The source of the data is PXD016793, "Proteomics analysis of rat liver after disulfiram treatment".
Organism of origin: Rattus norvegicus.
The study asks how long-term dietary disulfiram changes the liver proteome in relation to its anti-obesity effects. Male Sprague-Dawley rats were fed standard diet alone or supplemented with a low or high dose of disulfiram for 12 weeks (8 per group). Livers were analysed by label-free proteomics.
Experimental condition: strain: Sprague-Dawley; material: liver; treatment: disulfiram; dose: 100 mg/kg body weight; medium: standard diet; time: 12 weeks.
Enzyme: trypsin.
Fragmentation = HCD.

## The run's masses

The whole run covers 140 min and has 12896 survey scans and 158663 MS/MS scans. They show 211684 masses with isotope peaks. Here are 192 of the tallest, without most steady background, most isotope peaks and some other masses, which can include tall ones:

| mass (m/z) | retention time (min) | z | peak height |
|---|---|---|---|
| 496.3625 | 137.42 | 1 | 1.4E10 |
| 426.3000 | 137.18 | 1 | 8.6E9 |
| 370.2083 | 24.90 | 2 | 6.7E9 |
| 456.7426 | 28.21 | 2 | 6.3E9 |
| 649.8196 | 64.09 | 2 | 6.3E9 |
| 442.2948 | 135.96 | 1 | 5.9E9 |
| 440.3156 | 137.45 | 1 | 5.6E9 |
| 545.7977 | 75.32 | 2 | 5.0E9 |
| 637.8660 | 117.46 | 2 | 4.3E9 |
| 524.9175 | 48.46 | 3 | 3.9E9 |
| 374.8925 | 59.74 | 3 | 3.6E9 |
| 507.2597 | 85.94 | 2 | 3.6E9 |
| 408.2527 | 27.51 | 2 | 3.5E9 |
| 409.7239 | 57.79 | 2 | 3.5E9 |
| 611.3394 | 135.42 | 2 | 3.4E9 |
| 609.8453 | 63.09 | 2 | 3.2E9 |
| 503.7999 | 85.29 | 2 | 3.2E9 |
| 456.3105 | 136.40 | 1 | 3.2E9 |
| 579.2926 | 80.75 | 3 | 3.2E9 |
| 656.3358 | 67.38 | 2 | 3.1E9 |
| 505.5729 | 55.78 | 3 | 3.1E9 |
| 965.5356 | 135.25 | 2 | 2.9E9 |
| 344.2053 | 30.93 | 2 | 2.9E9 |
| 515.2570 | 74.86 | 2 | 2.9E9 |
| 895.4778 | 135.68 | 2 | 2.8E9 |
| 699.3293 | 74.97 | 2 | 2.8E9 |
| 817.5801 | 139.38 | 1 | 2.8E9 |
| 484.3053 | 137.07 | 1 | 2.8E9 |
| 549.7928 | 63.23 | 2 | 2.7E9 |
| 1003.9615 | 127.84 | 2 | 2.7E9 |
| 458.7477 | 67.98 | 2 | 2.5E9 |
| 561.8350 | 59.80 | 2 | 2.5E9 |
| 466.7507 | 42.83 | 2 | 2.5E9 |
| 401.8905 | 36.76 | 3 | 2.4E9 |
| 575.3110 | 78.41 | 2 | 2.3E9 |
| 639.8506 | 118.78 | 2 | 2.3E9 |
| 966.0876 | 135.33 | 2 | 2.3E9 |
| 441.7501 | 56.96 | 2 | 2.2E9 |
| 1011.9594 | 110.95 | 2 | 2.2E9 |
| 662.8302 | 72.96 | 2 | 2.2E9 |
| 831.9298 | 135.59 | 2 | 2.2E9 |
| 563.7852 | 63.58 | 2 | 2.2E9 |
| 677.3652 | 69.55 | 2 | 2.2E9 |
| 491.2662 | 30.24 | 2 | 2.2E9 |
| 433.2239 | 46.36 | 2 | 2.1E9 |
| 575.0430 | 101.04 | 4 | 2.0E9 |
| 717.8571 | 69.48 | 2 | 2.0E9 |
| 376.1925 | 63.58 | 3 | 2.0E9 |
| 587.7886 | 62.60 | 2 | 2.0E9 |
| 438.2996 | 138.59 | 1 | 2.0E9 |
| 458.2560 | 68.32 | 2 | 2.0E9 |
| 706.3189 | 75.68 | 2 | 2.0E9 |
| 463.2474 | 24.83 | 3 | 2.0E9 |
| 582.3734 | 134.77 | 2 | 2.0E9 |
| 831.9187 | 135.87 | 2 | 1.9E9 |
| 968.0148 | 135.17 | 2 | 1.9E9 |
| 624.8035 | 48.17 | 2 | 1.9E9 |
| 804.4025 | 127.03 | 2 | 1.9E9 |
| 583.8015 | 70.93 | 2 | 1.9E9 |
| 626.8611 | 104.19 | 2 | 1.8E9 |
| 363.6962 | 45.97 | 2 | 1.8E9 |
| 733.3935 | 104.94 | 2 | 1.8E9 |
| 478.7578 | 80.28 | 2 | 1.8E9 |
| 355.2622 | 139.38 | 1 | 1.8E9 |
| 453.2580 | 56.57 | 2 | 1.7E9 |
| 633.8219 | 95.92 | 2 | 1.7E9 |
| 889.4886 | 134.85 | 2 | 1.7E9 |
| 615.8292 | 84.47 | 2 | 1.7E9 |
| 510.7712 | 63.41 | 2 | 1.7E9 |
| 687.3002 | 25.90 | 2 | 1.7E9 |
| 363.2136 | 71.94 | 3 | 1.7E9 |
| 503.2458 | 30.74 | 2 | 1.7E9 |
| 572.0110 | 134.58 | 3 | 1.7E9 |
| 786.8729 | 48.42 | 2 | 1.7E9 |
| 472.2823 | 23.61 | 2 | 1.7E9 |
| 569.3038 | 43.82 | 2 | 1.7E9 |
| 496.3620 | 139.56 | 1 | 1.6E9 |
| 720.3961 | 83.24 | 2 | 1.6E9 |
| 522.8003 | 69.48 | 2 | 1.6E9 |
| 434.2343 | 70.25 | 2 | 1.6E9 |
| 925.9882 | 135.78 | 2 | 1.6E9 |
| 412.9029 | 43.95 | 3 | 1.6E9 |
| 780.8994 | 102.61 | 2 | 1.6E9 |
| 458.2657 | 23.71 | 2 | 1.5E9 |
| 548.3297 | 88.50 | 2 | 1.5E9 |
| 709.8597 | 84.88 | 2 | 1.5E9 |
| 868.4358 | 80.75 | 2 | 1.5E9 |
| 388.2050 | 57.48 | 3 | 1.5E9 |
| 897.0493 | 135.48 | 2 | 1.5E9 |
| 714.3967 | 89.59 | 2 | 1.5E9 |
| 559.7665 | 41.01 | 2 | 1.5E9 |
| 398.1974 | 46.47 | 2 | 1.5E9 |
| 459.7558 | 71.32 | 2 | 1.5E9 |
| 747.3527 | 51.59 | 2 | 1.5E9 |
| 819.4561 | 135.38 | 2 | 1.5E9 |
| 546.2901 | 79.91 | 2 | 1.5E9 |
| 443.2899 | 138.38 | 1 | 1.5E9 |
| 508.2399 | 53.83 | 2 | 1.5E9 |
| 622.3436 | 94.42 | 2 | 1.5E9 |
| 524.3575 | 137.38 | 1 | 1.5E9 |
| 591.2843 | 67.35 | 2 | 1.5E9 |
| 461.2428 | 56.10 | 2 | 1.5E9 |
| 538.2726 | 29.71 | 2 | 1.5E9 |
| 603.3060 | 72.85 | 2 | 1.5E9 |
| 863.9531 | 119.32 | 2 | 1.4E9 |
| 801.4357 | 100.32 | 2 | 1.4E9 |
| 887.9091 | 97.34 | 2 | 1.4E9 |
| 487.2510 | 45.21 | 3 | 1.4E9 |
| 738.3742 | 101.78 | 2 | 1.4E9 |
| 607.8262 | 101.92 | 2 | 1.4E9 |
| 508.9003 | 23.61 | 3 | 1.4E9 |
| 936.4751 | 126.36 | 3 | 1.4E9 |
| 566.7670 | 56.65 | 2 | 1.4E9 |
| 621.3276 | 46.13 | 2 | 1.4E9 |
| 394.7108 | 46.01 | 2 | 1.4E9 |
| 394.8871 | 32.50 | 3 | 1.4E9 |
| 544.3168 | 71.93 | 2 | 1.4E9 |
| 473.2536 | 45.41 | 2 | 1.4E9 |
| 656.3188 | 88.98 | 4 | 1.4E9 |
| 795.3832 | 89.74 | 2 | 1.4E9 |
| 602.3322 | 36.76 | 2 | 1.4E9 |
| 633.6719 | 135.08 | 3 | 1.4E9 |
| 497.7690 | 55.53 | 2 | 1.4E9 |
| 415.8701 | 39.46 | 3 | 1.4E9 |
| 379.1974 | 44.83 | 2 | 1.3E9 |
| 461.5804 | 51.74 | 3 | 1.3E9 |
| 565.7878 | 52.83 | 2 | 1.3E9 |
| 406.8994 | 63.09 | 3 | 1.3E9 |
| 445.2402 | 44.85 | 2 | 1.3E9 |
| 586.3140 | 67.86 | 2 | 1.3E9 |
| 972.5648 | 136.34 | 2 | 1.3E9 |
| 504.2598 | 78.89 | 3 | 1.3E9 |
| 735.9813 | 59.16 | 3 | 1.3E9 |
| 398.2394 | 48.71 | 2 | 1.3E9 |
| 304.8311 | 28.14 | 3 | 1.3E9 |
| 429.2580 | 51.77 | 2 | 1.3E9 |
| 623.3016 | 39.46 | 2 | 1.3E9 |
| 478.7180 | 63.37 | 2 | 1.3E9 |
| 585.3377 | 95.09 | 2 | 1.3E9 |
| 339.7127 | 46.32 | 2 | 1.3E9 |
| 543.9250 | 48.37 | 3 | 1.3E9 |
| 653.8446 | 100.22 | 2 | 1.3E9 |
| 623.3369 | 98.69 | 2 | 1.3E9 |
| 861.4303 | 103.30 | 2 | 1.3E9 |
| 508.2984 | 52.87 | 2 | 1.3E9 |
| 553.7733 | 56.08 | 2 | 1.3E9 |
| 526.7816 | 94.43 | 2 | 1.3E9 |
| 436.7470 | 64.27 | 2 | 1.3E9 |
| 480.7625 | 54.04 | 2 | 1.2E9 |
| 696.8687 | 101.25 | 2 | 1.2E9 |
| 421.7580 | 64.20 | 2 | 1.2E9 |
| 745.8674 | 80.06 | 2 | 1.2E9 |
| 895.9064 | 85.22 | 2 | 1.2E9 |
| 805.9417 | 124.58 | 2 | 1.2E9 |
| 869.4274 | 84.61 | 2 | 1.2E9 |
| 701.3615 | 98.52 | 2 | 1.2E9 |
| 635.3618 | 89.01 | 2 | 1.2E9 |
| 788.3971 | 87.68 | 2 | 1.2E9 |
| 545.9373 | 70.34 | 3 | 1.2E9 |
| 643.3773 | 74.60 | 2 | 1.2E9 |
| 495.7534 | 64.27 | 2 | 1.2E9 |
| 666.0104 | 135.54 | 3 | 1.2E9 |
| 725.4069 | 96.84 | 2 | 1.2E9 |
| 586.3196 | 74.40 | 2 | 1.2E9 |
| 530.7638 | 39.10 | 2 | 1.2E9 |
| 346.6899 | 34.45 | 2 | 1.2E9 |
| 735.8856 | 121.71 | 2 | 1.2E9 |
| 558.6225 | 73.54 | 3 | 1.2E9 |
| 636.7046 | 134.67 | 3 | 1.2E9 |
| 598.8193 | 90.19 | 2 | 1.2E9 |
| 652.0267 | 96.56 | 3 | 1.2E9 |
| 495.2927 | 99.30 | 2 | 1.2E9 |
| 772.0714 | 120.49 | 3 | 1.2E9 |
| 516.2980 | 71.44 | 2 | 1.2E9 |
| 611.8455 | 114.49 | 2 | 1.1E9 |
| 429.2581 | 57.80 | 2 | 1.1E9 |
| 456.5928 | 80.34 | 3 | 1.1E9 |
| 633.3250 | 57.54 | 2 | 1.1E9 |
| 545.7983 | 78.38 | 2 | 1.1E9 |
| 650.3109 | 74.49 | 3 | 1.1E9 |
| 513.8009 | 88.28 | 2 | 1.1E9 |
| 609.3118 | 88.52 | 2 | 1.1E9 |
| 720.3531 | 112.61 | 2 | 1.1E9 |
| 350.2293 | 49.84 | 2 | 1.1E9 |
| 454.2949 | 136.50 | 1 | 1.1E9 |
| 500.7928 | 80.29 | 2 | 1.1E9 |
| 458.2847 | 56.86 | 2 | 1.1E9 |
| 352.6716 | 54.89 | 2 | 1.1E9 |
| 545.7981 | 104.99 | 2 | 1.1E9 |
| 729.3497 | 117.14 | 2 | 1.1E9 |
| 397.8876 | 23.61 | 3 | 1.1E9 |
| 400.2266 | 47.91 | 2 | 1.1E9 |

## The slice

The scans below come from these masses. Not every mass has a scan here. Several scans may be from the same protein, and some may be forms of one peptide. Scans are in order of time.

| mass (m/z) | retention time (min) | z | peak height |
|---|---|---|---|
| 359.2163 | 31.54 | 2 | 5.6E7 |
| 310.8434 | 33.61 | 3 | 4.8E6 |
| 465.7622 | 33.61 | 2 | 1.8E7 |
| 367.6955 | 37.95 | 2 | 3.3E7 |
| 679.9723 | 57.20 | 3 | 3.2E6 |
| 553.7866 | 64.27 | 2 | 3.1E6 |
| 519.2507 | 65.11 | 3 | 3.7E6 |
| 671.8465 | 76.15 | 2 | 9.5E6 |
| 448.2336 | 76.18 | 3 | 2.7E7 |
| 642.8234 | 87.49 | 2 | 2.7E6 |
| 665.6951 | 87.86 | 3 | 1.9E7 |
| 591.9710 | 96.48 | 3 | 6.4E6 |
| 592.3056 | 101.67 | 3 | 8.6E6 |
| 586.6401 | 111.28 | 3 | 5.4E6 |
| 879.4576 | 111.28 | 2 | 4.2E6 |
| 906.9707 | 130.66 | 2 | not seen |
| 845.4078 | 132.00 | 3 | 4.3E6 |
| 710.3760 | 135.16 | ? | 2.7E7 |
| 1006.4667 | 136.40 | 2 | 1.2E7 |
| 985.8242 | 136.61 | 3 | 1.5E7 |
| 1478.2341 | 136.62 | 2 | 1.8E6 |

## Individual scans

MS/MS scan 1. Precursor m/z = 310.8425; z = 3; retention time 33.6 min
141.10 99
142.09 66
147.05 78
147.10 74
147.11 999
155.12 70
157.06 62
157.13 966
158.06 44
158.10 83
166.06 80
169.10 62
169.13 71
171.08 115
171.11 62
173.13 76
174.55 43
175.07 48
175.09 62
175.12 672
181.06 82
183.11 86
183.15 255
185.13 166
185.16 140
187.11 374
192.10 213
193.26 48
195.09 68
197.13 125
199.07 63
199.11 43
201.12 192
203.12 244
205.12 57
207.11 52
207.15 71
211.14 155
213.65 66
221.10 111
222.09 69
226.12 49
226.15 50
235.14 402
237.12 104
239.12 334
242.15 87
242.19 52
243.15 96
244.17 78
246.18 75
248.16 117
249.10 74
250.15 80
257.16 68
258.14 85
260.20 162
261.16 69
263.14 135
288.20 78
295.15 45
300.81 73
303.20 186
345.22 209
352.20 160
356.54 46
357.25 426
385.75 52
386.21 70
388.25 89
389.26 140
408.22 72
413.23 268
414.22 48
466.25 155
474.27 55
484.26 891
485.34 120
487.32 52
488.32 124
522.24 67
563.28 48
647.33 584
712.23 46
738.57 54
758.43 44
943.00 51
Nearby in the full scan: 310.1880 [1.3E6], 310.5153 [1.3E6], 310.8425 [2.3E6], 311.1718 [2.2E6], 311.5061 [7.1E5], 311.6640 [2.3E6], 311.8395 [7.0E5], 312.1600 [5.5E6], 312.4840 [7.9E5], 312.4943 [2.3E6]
Top hit: AIVYATHR 0.95
From: Proteasome subunit beta type-8 (Psmb8, P28064)
Assignments: y1 +R (175.12) | y3 +TH (413.23) | y3^2 (207.11) | y4 +A (484.26) | y5 +Y (647.33) | b2 +AI (185.13) | y2-NH3 (295.15) | y4-H2O (466.25) | a2 (157.13)

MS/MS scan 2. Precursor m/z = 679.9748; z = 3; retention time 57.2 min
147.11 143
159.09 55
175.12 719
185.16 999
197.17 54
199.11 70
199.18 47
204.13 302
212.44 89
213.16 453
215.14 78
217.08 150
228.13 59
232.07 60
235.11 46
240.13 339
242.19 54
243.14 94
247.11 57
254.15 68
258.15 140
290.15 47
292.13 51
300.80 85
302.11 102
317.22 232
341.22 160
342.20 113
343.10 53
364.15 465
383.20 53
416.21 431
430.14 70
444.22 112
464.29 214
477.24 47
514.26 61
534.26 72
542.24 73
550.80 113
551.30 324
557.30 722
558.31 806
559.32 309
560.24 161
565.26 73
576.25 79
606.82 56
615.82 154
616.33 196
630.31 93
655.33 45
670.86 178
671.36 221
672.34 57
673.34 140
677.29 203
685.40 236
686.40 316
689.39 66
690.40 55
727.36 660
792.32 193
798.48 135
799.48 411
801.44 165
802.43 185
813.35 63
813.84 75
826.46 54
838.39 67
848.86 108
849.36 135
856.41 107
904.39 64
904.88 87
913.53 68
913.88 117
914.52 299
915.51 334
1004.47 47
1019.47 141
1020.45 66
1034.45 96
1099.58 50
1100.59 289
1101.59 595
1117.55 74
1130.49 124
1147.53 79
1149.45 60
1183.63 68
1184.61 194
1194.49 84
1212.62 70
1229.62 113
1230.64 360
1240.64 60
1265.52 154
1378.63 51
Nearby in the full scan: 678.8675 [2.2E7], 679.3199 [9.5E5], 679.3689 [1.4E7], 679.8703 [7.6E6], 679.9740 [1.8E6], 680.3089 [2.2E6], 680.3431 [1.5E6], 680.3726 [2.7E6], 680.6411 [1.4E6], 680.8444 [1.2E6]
Top hit: VLEAC[+57.0215]SIAC[+57.0215]NKN[+0.9840]TC[+57.0215]PGDK 0.95
From: Serine hydroxymethyltransferase (Shmt1, Q6TXG7)
Assignments: y1 +K (147.11) | y4 +PGD (416.21) | y5 +C[+57.0215] (576.25) | y6 +T (677.29) | y7 +N[+0.9840] (792.32) | y9 +NK (1034.45) | y10 +C[+57.0215] (1194.49) | y11 +A (1265.52) | y12 +I (1378.63) | y14^2 +C[+57.0215]S (813.35) | y15^2 +A (848.86) | b2 +VL (213.16) | b3 +E (342.20) | b9 (1004.47) | y16-H2O^2 (904.39) | y16-NH3^2 (904.88) | a2 (185.16) | y14^2 isotope (813.84) | y15^2 isotope (849.36)

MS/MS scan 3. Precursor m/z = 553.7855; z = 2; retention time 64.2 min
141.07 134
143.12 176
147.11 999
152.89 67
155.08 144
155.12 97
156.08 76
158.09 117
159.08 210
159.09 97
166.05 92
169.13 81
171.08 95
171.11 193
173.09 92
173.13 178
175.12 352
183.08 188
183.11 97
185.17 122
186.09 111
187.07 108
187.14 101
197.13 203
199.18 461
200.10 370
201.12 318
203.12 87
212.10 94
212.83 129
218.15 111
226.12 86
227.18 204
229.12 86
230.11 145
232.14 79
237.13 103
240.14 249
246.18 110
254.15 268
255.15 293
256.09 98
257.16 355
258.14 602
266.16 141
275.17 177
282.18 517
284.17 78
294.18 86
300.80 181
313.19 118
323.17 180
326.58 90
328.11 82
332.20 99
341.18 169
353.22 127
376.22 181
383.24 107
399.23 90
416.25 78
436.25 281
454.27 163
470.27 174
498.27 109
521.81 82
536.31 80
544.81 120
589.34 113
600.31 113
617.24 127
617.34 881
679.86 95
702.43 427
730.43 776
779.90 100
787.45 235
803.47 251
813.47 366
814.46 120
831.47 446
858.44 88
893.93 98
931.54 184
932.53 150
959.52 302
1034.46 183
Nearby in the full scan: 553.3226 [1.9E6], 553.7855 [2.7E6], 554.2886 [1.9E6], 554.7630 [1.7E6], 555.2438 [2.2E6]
Top hit: TQM[+15.9949]IREGGAK 0.99
From: Mitochondrial adenyl nucleotide antiporter SLC25A25 (Slc25a25, Q8K3P6)
Assignments: y1 +K (147.11) | y2 +A (218.15) | y3 +G (275.17) | y4 +G (332.20) | y6 +RE (617.34) | y7 +I (730.43) | b2 +TQ (230.11) | y2-NH3 (201.12) | y3-H2O (257.16) | y3-NH3 (258.14) | y6-NH3 (600.31) | y8-CH4SO (813.47) | b2-H2O (212.10) | internal-GGA (186.09) | internal-IRE (399.23)

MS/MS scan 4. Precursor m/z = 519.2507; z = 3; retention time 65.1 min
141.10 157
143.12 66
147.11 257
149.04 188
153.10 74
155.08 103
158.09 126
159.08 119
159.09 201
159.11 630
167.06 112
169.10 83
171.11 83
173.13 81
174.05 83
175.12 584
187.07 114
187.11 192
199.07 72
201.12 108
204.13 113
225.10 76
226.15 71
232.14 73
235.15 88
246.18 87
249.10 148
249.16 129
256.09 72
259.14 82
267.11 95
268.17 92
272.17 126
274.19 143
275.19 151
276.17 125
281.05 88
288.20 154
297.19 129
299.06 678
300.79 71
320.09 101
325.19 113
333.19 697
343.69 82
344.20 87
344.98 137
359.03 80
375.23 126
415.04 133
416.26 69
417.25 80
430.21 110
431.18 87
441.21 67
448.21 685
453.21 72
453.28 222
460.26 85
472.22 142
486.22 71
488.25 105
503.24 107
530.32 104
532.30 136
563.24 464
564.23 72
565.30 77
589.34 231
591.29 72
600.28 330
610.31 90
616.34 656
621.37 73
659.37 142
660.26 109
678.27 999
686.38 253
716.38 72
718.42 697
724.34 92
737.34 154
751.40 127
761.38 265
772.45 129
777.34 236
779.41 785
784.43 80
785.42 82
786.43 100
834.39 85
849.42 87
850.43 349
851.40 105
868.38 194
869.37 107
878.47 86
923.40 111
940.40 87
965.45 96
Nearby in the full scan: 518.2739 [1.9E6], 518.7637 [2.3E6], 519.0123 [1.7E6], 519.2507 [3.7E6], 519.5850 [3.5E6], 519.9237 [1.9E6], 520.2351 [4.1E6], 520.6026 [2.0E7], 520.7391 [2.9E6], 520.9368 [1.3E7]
Top hit: KGPGLYYVDDN[+0.9840]GTR 0.99
From: Proteasome subunit beta type-8 (Psmb8, P28064)
Assignments: y1 +R (175.12) | y2 +T (276.17) | y3 +G (333.19) | y4 +N[+0.9840] (448.21) | y5 +D (563.24) | y6 +D (678.27) | y7 +V (777.34) | y8 +Y (940.40) | b5 (453.28) | b6 +Y (616.34) | b7 +Y (779.41) | b8 +V (878.47) | y1-NH3 (158.09) | y2-NH3 (259.14) | y4-H2O (430.21) | y4-NH3 (431.18) | y6-H2O (660.26) | b2-NH3 (169.10) | b9-H2O^2 (488.25) | internal-PGL (268.17) | internal-GPGL (325.19)

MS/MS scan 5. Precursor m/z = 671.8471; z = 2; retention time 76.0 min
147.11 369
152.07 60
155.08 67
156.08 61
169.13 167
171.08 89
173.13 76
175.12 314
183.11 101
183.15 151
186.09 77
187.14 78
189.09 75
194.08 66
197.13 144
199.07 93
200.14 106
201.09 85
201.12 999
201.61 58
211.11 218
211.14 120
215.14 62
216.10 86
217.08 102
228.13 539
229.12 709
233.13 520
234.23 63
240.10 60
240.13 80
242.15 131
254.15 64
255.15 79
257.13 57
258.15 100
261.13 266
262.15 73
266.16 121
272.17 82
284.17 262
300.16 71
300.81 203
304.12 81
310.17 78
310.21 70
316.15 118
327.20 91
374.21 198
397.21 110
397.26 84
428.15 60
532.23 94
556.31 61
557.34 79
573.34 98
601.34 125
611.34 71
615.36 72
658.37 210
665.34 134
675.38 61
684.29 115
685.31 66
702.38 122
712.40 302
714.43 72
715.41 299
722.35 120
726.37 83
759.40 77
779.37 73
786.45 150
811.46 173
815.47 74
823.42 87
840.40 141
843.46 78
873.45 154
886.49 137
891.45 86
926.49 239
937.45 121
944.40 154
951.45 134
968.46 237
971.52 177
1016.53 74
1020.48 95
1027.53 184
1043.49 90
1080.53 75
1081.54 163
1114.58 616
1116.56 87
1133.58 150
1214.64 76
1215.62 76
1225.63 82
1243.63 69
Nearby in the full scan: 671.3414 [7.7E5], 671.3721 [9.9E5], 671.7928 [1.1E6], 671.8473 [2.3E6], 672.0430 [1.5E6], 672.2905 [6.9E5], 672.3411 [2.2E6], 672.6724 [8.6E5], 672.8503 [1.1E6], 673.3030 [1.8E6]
Top hit: VESTDVSDLLHK 0.99
From: Proteasome subunit beta type-8 (Psmb8, P28064)
Assignments: y1 +K (147.11) | y2 +H (284.17) | y3 +L (397.26) | y6 +SDL (712.40) | y7 +V (811.46) | y8 +D (926.49) | y9 +T (1027.53) | y10 +S (1114.58) | y11 +E (1243.63) | b2 +VE (229.12) | b3 +S (316.15) | b5 +TD (532.23) | y2-H2O (266.16) | y11-H2O (1225.63) | b2-H2O (211.11) | a2 (201.12) | internal-STD (304.12)
Probable second peptide in the scan: VQVEAIEGGALQK, charge 2, m/z 671.37; its peaks: b2 (228.13) | b3 (327.20) | y6 (573.34) | y7 (702.38) | y8 (815.47)

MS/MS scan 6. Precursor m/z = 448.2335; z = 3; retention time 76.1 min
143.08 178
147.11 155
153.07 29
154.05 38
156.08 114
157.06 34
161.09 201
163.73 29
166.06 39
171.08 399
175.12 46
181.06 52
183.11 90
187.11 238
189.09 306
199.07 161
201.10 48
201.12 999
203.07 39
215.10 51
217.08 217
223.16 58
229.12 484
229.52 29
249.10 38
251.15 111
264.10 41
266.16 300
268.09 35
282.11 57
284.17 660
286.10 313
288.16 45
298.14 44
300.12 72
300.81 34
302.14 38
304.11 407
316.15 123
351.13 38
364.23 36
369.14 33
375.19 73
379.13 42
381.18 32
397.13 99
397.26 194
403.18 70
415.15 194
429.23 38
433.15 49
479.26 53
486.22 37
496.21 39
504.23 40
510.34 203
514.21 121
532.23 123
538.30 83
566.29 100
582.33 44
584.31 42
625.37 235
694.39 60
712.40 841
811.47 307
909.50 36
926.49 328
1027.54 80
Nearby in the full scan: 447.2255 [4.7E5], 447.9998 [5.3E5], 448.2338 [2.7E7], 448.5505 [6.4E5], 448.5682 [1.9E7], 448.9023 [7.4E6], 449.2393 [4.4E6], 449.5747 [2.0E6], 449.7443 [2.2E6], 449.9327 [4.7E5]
The same neutral mass as scan 5, in a different charge state and at about the same time. The peaks in common include that scan's b5, y1, y2, y3, y6, y7, y8 and y9.
Top hit: VESTDVSDLLHK 0.99
From: Proteasome subunit beta type-8 (Psmb8, P28064)
Assignments: y1 +K (147.11) | y2 +H (284.17) | y3 +L (397.26) | y4 +L (510.34) | y5 +D (625.37) | y6 +S (712.40) | y7 +V (811.47) | y8 +D (926.49) | y9 +T (1027.54) | b2 +VE (229.12) | b3 +S (316.15) | b5 +TD (532.23) | y2-H2O (266.16) | y6-H2O (694.39) | b3-H2O (298.14) | b5-H2O (514.21) | a2 (201.12) | a3 (288.16) | a5 (504.23) | internal-ST-CO (161.09) | internal-ST-H2O (171.08) | internal-VS (187.11) | internal-ST (189.09) | internal-ES-H2O (199.07) | internal-SD (203.07) | internal-DV (215.10) | internal-ES (217.08) | internal-LH-CO (223.16) | internal-LH (251.15) | internal-STD-H2O (286.10) | internal-DVS (302.14) | internal-STD (304.11) | internal-LLH (364.23) | internal-STDV (403.18) | internal-DLLH (479.26)

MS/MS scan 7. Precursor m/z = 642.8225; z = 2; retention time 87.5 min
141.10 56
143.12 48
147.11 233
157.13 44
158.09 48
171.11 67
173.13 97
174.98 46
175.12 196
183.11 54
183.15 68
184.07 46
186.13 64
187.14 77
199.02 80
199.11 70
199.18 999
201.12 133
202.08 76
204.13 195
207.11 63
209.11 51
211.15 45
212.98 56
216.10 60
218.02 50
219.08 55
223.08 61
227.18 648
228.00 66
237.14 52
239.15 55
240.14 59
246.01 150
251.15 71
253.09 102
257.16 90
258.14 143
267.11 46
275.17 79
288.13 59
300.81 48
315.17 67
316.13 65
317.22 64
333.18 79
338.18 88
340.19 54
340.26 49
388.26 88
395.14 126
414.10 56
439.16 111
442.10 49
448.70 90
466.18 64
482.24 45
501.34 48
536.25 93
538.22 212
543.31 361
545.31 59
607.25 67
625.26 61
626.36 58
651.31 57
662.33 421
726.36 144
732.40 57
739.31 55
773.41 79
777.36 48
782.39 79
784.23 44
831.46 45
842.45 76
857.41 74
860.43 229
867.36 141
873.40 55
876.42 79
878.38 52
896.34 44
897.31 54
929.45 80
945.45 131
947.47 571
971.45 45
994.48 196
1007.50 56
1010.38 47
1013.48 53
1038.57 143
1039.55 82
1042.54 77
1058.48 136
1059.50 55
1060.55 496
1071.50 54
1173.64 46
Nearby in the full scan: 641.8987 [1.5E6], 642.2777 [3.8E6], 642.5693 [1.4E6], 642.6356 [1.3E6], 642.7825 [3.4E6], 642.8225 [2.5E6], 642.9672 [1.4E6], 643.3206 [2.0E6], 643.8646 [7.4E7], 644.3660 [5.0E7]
Top hit: LLSNMM[+15.9949]LQYR 0.85 or anything else 0.15
From: Proteasome subunit beta type-8 (Psmb8, P28064)
Assignments: y1 +R (175.12) | y2 +Y (338.18) | y5 +M[+15.9949]LQ (726.36) | y6 +M (857.41) | y7 +N (971.45) | y8 +S (1058.48) | b2 +LL (227.18) | b8 (947.47) | y1-NH3 (158.09) | y8-CH4SO (994.48) | b8-H2O (929.45) | a2 (199.18) | internal-LSN (315.17)

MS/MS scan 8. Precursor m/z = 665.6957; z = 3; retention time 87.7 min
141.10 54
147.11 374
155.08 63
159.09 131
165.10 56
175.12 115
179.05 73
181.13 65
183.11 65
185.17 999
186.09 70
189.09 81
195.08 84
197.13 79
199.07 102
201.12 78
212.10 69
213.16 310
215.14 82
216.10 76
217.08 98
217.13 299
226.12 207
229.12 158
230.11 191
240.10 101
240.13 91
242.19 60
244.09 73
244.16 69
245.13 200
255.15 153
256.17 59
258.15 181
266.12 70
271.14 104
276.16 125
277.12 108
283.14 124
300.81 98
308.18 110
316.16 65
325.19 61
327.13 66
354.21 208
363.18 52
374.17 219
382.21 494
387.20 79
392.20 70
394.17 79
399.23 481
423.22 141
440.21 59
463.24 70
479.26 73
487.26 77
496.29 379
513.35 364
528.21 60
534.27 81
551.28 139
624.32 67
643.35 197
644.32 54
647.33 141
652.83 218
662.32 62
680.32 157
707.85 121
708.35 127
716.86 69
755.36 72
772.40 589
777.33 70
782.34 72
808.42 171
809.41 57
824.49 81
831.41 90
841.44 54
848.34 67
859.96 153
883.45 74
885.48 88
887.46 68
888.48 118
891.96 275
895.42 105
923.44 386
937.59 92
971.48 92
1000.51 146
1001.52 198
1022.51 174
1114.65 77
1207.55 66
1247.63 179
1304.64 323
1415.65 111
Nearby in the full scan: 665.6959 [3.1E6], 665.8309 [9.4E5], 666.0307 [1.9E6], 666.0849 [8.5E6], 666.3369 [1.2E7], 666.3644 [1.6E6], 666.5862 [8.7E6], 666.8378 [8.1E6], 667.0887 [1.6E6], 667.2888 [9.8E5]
Top hit: IVTGGSDNHLILM[+15.9949]DLRPK 0.90
From: Serine hydroxymethyltransferase (Shmt1, Q6TXG7)
Assignments: y1 +K (147.11) | y2 +P (244.16) | y4 +LR (513.35) | y15^2 (841.44) | y16^2 +T (891.96) | b2 +IV (213.16) | y16-CH4SO^2 (859.96) | y16-NH3^2 (883.45) | a2 (185.17)
Probable second peptide in the scan: KVGNPFELDTQQGPQVDKEQFEK, charge 4, m/z 666.09; its peaks: y2 (276.16) | b4 (399.23) | y3 (423.22) | b5 (496.29) | y4 (551.28) | b6 (643.35) | y5 (680.32) | b7 (772.40) | y6 (808.42) | b8 (885.48) | b9 (1000.51) | y10 (1247.63) | y11 (1304.64)

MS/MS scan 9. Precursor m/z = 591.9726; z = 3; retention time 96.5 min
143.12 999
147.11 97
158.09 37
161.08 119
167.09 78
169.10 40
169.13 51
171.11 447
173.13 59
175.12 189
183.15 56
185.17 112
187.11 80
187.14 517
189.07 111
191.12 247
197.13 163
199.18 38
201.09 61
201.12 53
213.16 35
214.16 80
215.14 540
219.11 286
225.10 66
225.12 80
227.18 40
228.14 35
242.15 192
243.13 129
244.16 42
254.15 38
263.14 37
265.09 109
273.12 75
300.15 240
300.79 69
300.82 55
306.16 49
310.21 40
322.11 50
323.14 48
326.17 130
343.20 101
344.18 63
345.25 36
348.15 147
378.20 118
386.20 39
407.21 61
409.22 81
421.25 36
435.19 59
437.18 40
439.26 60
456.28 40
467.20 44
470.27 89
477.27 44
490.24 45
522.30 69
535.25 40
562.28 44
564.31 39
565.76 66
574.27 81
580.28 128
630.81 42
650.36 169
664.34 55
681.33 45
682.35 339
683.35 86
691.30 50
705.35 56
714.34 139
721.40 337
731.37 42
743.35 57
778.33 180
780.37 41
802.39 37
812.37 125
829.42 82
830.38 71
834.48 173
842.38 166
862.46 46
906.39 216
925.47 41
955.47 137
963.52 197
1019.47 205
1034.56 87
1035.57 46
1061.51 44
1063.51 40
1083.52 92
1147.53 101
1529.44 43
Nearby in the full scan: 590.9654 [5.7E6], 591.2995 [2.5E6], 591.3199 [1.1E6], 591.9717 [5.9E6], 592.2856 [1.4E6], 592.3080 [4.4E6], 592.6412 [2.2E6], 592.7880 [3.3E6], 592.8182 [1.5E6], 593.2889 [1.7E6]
Top hit: GIELTLQIQSHM[+15.9949]TMR 0.99
From: Serine hydroxymethyltransferase (Shmt1, Q6TXG7)
Assignments: y1 +R (175.12) | y2 +M (306.16) | y3 +T (407.21) | y5 +HM[+15.9949] (691.30) | y6 +S (778.33) | y7 +Q (906.39) | y8 +I (1019.47) | y9 +Q (1147.53) | y9^2 (574.27) | y10^2 +L (630.81) | y11^2 +T (681.33) | y13^2 +EL (802.39) | b2 +GI (171.11) | b3 +E (300.15) | y1-NH3 (158.09) | y4-CH4SO (490.24) | y6-CH4SO (714.34) | y8-CH4SO (955.47) | y9-NH3^2 (565.76) | a2 (143.12) | internal-ELT-H2O (326.17) | internal-TLQ (343.20) | internal-ELT (344.18) | internal-LTLQ (456.28)
Probable second peptide in the scan: FAELAQIYAR, charge 2, m/z 591.32; its peaks: b2 (219.11) | b3 (348.15) | y3 (409.22) | y4 (522.30) | y5 (650.36) | y6 (721.40) | y7 (834.48) | y8 (963.52) | y9 (1034.56)

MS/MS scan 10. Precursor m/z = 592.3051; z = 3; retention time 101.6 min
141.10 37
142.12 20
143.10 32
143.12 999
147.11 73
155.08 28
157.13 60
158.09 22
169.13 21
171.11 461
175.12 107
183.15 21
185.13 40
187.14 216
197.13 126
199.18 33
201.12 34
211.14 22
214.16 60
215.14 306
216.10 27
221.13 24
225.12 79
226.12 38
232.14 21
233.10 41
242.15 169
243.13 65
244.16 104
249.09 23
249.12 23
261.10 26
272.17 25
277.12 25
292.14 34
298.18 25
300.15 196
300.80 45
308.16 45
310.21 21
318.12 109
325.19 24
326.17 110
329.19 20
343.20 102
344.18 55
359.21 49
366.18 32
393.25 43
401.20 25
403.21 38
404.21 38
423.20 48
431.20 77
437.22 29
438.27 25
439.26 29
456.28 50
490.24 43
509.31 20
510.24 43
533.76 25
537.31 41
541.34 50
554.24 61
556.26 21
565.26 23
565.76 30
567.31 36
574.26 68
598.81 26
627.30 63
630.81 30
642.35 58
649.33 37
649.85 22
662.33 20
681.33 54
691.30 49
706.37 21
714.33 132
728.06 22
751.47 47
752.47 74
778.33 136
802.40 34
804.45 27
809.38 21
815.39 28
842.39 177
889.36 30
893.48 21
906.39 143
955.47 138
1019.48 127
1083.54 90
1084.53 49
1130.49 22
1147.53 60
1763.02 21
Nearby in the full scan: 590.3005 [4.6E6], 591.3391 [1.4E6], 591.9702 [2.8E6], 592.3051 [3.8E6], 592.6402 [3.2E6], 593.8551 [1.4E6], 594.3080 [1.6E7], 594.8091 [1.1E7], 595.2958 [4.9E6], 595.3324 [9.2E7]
Top hit: GIELTLQIQSHMTM[+15.9949]R at M+1 0.95
From: Serine hydroxymethyltransferase (Shmt1, Q6TXG7)
Assignments: y1 +R (175.12) | y3 +TM[+15.9949] (423.20) | y4 +M (554.24) | y5 +H (691.30) | y6 +S (778.33) | y7 +Q (906.39) | y8 +I (1019.48) | y8^2 (510.24) | y9 +Q (1147.53) | y9^2 (574.26) | y10^2 +L (630.81) | y11^2 +T (681.33) | y13^2 +EL (802.40) | b2 +GI (171.11) | b3 +E (300.15) | y1-NH3 (158.09) | y3-CH4SO (359.21) | y4-CH4SO (490.24) | y5-CH4SO (627.30) | y6-CH4SO (714.33) | y7-CH4SO (842.39) | y7-NH3 (889.36) | y8-CH4SO (955.47) | y9-NH3 (1130.49) | y9-H2O^2 (565.26) | y9-NH3^2 (565.76) | y10-CH4SO^2 (598.81) | y11-CH4SO^2 (649.33) | a2 (143.12) | internal-TLQ-H2O (325.19) | internal-ELT-H2O (326.17) | internal-TLQ (343.20) | internal-ELT (344.18) | internal-LTLQ (456.28)

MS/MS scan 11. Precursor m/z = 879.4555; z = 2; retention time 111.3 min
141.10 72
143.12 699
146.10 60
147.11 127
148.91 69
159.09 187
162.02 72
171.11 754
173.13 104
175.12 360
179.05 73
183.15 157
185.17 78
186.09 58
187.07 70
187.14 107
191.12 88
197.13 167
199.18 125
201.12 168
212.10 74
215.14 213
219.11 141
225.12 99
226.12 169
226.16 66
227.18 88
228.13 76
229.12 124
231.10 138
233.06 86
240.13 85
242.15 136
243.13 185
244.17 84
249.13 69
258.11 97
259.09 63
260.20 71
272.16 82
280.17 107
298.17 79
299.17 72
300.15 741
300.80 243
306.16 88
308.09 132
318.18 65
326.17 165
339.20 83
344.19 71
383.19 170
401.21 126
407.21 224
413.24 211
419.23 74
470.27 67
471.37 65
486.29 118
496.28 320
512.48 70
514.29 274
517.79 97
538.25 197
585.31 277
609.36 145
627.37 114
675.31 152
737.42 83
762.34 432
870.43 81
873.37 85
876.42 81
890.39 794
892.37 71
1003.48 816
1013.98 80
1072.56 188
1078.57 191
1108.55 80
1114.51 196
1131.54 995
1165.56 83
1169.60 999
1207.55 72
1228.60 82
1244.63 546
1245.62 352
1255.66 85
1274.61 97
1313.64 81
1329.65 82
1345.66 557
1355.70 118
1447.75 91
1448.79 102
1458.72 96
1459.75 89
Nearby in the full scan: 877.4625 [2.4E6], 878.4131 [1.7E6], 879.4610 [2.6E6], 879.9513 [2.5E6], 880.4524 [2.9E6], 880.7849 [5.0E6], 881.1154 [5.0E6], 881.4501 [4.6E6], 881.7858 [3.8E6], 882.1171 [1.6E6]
Against scan 9, this peptide measures about 16.00 Da lighter. Recurring here: scan 9's b2, b3, y1, y2 and y3. Moved by the same mass: that scan's y5 to 675.31, y6 to 762.34, y7 to 890.39, y8 to 1003.48, y9 to 1131.54.
Top hit: GIELTLQIQSHMTMR 0.99
From: Serine hydroxymethyltransferase (Shmt1, Q6TXG7)
Assignments: y1 +R (175.12) | y2 +M (306.16) | y3 +T (407.21) | y4 +M (538.25) | y5 +H (675.31) | y6 +S (762.34) | y7 +Q (890.39) | y8 +I (1003.48) | y9 +Q (1131.54) | y10 +L (1244.63) | y11 +T (1345.66) | b2 +GI (171.11) | b3 +E (300.15) | b4 +L (413.24) | b5 +T (514.29) | b6 +L (627.37) | y7-NH3 (873.37) | y9-NH3 (1114.51) | b5-H2O (496.28) | b6-H2O (609.36) | b7-H2O (737.42) | a2 (143.12) | a3 (272.16) | a5 (486.29) | internal-LT-CO (187.14) | internal-LT-H2O (197.13) | internal-LT (215.14) | internal-IE-H2O (225.12) | internal-LQ (242.15) | internal-IE (243.13)

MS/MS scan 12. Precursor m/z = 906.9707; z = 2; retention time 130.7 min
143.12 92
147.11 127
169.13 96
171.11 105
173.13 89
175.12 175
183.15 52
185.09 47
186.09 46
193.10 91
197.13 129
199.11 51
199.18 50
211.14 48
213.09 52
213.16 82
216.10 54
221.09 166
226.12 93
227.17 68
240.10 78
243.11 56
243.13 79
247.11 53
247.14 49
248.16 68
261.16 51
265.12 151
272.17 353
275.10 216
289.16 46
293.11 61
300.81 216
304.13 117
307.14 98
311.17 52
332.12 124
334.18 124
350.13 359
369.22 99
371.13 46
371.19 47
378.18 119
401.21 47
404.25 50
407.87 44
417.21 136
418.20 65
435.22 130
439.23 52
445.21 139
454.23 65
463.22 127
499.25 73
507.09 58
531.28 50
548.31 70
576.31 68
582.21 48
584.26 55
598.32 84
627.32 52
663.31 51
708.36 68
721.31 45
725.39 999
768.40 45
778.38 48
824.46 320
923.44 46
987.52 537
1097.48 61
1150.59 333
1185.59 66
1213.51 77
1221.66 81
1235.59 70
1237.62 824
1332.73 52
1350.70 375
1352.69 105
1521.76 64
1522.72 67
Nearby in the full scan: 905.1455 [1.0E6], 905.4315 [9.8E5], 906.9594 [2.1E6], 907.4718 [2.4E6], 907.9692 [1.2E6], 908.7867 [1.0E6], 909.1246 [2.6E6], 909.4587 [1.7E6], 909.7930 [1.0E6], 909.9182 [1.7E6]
Top hit: EYGLLSYYVPQVEPR 0.90
From: Small ribosomal subunit protein mS40 (Mrps18b, F6Q5K7)
Assignments: y1 +R (175.12) | y2 +P (272.17) | y3 +E (401.21) | y6 +PQV (725.39) | y7 +V (824.46) | y8 +Y (987.52) | y9 +Y (1150.59) | y10 +S (1237.62) | y11 +L (1350.70) | b2 +EY (293.11) | b3 +G (350.13) | b4 +L (463.22) | b5 +L (576.31) | b10 (1185.59) | y6-NH3 (708.36) | b2-H2O (275.10) | b3-H2O (332.12) | b4-H2O (445.21) | a2 (265.12) | a5 (548.31) | internal-GL-CO (143.12) | internal-VP-CO (169.13) | internal-GL (171.11) | internal-YG-CO (193.10) | internal-VP (197.13) | internal-LL-CO (199.18) | internal-YG (221.09) | internal-PQ (226.12) | internal-LL (227.17) | internal-YGL (334.18) | internal-PQVE (454.23)

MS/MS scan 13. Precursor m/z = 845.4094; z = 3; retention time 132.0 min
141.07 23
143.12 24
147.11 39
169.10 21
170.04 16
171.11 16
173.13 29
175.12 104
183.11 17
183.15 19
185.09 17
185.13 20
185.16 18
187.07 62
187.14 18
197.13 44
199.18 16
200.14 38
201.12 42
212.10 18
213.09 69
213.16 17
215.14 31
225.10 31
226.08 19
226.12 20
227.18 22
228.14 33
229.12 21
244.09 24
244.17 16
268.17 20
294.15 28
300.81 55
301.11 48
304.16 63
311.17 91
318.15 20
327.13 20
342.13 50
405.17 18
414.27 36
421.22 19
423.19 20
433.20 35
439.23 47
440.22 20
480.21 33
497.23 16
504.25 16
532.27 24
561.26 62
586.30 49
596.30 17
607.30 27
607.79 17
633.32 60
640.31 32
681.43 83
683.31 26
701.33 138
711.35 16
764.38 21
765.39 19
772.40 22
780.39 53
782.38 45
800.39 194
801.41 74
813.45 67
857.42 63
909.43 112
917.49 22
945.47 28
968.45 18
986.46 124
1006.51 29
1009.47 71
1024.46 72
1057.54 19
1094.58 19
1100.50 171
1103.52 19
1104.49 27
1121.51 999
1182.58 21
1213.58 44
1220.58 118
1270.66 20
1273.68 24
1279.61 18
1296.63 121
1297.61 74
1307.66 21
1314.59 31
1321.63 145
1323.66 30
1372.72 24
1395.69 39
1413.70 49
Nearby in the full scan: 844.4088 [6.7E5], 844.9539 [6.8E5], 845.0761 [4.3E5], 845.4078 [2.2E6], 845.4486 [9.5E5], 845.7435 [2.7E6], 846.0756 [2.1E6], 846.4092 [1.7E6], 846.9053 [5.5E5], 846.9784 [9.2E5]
Top hit: HSTIFDVGENLTVPDEFTVEER 0.99
From: Mitochondrial adenyl nucleotide antiporter SLC25A25 (Slc25a25, Q8K3P6)
Assignments: y1 +R (175.12) | y2 +E (304.16) | y3 +E (433.20) | y4 +V (532.27) | y5 +T (633.32) | y6 +F (780.39) | y7 +E (909.43) | y8 +D (1024.46) | y9 +P (1121.51) | y9^2 (561.26) | y10 +V (1220.58) | y11 +T (1321.63) | b2 +HS (225.10) | b4 +TI (439.23) | b5 +F (586.30) | b6 +D (701.33) | b7 +V (800.39) | b8 +G (857.42) | b9 +E (986.46) | b10 +N (1100.50) | b11 +L (1213.58) | b11^2 (607.30) | b13 +TV (1413.70) | y9-NH3 (1104.49) | b4-H2O (421.22) | b6-H2O (683.31) | b7-H2O (782.38) | b9-H2O (968.45) | b12-H2O (1296.63) | b12-NH3 (1297.61) | b13-H2O (1395.69) | a7 (772.40) | internal-TV-CO (173.13) | internal-TV-H2O (183.11) | internal-PD-CO (185.09) | internal-GE (187.07) | internal-TI-CO (187.14) | internal-VP (197.13) | internal-NL-CO (200.14) | internal-TV (201.12) | internal-PD (213.09) | internal-TI (215.14) | internal-EN-H2O (226.08) | internal-NL (228.14) | internal-VE (229.12) | internal-EN (244.09) | internal-GEN (301.11) | internal-PDE (342.13)

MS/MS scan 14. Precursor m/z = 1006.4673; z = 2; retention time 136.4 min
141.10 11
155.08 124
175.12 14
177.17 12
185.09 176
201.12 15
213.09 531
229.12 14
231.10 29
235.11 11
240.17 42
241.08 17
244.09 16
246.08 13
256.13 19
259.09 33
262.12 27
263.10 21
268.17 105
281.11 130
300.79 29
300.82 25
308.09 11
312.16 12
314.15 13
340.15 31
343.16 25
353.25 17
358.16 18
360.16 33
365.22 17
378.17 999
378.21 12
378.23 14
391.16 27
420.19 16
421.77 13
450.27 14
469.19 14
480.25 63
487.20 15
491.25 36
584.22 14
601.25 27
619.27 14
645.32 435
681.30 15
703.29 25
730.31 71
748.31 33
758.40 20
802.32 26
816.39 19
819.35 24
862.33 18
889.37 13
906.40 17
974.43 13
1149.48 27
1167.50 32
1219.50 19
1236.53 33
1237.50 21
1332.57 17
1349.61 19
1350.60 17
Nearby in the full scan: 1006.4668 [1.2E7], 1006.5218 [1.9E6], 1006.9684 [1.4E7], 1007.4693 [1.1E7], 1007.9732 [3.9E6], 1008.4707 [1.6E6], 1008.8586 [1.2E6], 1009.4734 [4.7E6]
Top hit: EEVENFASNFSLPGLPDF 0.99
From: Serine hydroxymethyltransferase (Shmt1, Q6TXG7)
Assignments: y2 +DF (281.11) | y3 +P (378.17) | y4 +L (491.25) | y6 +PG (645.32) | y7 +L (758.40) | b2 +EE (259.09) | b3 +V (358.16) | b4 +E (487.20) | b5 +N (601.25) | b6 +F (748.31) | b7 +A (819.35) | b10 +SNF (1167.50) | y2-H2O (263.10) | y3-H2O (360.16) | b2-H2O (241.08) | b3-H2O (340.15) | b4-H2O (469.19) | b5-NH3 (584.22) | b6-H2O (730.31) | b7-NH3 (802.32) | b8-NH3 (889.37) | b10-H2O (1149.48) | b11-H2O (1236.53) | b11-NH3 (1237.50) | b12-H2O (1349.61) | b12-NH3 (1350.60) | a2 (231.10) | internal-PG (155.08) | internal-PD-CO (185.09) | internal-SL (201.12) | internal-PD (213.09) | internal-EV (229.12) | internal-EN (244.09) | internal-NF (262.12) | internal-LPG (268.17) | internal-VEN (343.16) | internal-PGLP (365.22) | internal-ENF (391.16) | internal-PGLPD (480.25)

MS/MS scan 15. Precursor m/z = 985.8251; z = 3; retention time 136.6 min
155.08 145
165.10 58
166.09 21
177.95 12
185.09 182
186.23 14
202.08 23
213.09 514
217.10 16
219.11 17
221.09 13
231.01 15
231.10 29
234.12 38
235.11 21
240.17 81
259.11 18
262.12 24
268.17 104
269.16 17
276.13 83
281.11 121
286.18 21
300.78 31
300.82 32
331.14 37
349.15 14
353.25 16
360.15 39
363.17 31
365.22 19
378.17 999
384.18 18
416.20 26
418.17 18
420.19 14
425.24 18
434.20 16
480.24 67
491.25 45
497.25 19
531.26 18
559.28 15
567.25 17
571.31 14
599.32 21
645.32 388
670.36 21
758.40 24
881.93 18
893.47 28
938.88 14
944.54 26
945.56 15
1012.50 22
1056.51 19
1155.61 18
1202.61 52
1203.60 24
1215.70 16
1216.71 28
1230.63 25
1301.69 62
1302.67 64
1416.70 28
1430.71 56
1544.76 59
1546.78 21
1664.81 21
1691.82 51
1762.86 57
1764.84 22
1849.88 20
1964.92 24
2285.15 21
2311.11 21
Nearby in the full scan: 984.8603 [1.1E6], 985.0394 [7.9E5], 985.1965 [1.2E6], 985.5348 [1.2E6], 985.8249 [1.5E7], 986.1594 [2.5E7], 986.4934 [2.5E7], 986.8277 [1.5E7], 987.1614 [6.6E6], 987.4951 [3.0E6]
Compared with scan 14, the neutral mass is about 943.53 Da heavier. Shared peaks include that scan's y2, y3, y4, y6 and y7. Shifted by that mass: that scan's b2 to 1202.61 (b11 here), b3 to 1301.69 (b12 here), b4 to 1430.71 (b13 here), b5 to 1544.76 (b14 here), b6 to 1691.82 (b15 here).
Top hit: FQSAVAALREEVENFASNFSLPGLPDF 0.99
From: Serine hydroxymethyltransferase (Shmt1, Q6TXG7)
Assignments: y1 +F (166.09) | y2 +D (281.11) | y3 +P (378.17) | y4 +L (491.25) | y6 +PG (645.32) | y7 +L (758.40) | b2 +FQ (276.13) | b3 +S (363.17) | b4 +A (434.20) | b9 (944.54) | b11 +EE (1202.61) | b12 +V (1301.69) | b13 +E (1430.71) | b14 +N (1544.76) | b15 +F (1691.82) | b16 +A (1762.86) | b16^2 (881.93) | b17 +S (1849.88) | b21 (2311.11) | y3-H2O (360.15) | y22-NH3^2 (1203.60) | b2-NH3 (259.11) | b4-H2O (416.20) | internal-PG (155.08) | internal-PD-CO (185.09) | internal-SN (202.08) | internal-PD (213.09) | internal-FS-H2O (217.10) | internal-NF-CO (234.12) | internal-FS (235.11) | internal-NF (262.12) | internal-LPG (268.17) | internal-SNF-H2O (331.14) | internal-SNF (349.15) | internal-PGLPD (480.24)

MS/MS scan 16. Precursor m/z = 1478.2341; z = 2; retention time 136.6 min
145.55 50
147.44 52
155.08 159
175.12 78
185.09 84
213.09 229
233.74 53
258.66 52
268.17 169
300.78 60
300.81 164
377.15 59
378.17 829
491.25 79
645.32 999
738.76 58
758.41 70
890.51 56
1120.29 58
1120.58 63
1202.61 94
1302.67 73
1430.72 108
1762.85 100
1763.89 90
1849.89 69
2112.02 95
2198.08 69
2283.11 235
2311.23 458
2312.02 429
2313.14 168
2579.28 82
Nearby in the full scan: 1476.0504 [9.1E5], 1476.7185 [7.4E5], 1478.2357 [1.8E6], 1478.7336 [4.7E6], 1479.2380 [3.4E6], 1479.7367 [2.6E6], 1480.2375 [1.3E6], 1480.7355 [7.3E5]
The same neutral mass as scan 15, at another charge and at about the same time. The peaks in common include that scan's b11, b13, b16, b17, y3, y4, y6 and y7.
Top hit: FQSAVAALREEVENFASNFSLPGLPDF 0.90
From: Serine hydroxymethyltransferase (Shmt1, Q6TXG7)
Assignments: y3 +PDF (378.17) | y4 +L (491.25) | y6 +PG (645.32) | y7 +L (758.41) | b11 (1202.61) | b13 +VE (1430.72) | b16 +NFA (1762.85) | b17 +S (1849.89) | b20 +NFS (2198.08) | internal-PG (155.08) | internal-PD-CO (185.09) | internal-PD (213.09) | internal-LPG (268.17)

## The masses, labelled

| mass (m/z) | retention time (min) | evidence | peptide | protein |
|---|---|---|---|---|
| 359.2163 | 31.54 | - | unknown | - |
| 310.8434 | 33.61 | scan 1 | AIVYATHR | Psmb8 |
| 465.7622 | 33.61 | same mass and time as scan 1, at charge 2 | AIVYATHR | Psmb8 |
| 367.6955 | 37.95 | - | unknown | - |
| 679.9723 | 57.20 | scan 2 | VLEAC[+57.0215]SIAC[+57.0215]NKN[+0.9840]TC[+57.0215]PGDK | Shmt1 |
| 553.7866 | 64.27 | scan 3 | TQM[+15.9949]IREGGAK | Slc25a25 |
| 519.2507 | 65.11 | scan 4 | KGPGLYYVDDN[+0.9840]GTR | Psmb8 |
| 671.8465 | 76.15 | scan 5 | VESTDVSDLLHK | Psmb8 |
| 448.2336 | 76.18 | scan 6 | VESTDVSDLLHK | Psmb8 |
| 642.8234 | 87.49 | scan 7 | LLSNMM[+15.9949]LQYR | Psmb8 |
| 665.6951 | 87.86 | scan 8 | IVTGGSDNHLILM[+15.9949]DLRPK | Shmt1 |
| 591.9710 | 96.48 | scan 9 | GIELTLQIQSHM[+15.9949]TMR | Shmt1 |
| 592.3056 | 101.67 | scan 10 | GIELTLQIQSHMTM[+15.9949]R at M+1 | Shmt1 |
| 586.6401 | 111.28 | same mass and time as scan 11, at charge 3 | GIELTLQIQSHMTMR | Shmt1 |
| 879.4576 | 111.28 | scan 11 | GIELTLQIQSHMTMR | Shmt1 |
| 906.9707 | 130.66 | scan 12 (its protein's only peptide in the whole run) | EYGLLSYYVPQVEPR | Mrps18b (rests on one peptide) |
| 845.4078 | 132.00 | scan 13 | HSTIFDVGENLTVPDEFTVEER | Slc25a25 |
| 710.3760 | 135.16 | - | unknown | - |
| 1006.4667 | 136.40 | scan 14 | EEVENFASNFSLPGLPDF | Shmt1 |
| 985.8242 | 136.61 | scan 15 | FQSAVAALREEVENFASNFSLPGLPDF | Shmt1 |
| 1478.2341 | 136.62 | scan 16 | FQSAVAALREEVENFASNFSLPGLPDF | Shmt1 |

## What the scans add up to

- Scans 1, 4, 5, 6 and 7: 4 peptides of Proteasome subunit beta type-8 (Psmb8, P28064). These scans cover residues 154-163, 179-192, 231-238 and 259-270 of its 276 residues.
- Scans 2, 8, 9, 10, 11, 14, 15 and 16: 5 peptides of Serine hydroxymethyltransferase (Shmt1, Q6TXG7). These scans cover residues 546-563, 573-590, 625-639 and 655-681 of its 681 residues.
- Scans 3 and 13: 2 peptides of Mitochondrial adenyl nucleotide antiporter SLC25A25 (Slc25a25, Q8K3P6). These scans cover residues 160-181 and 231-240 of its 469 residues.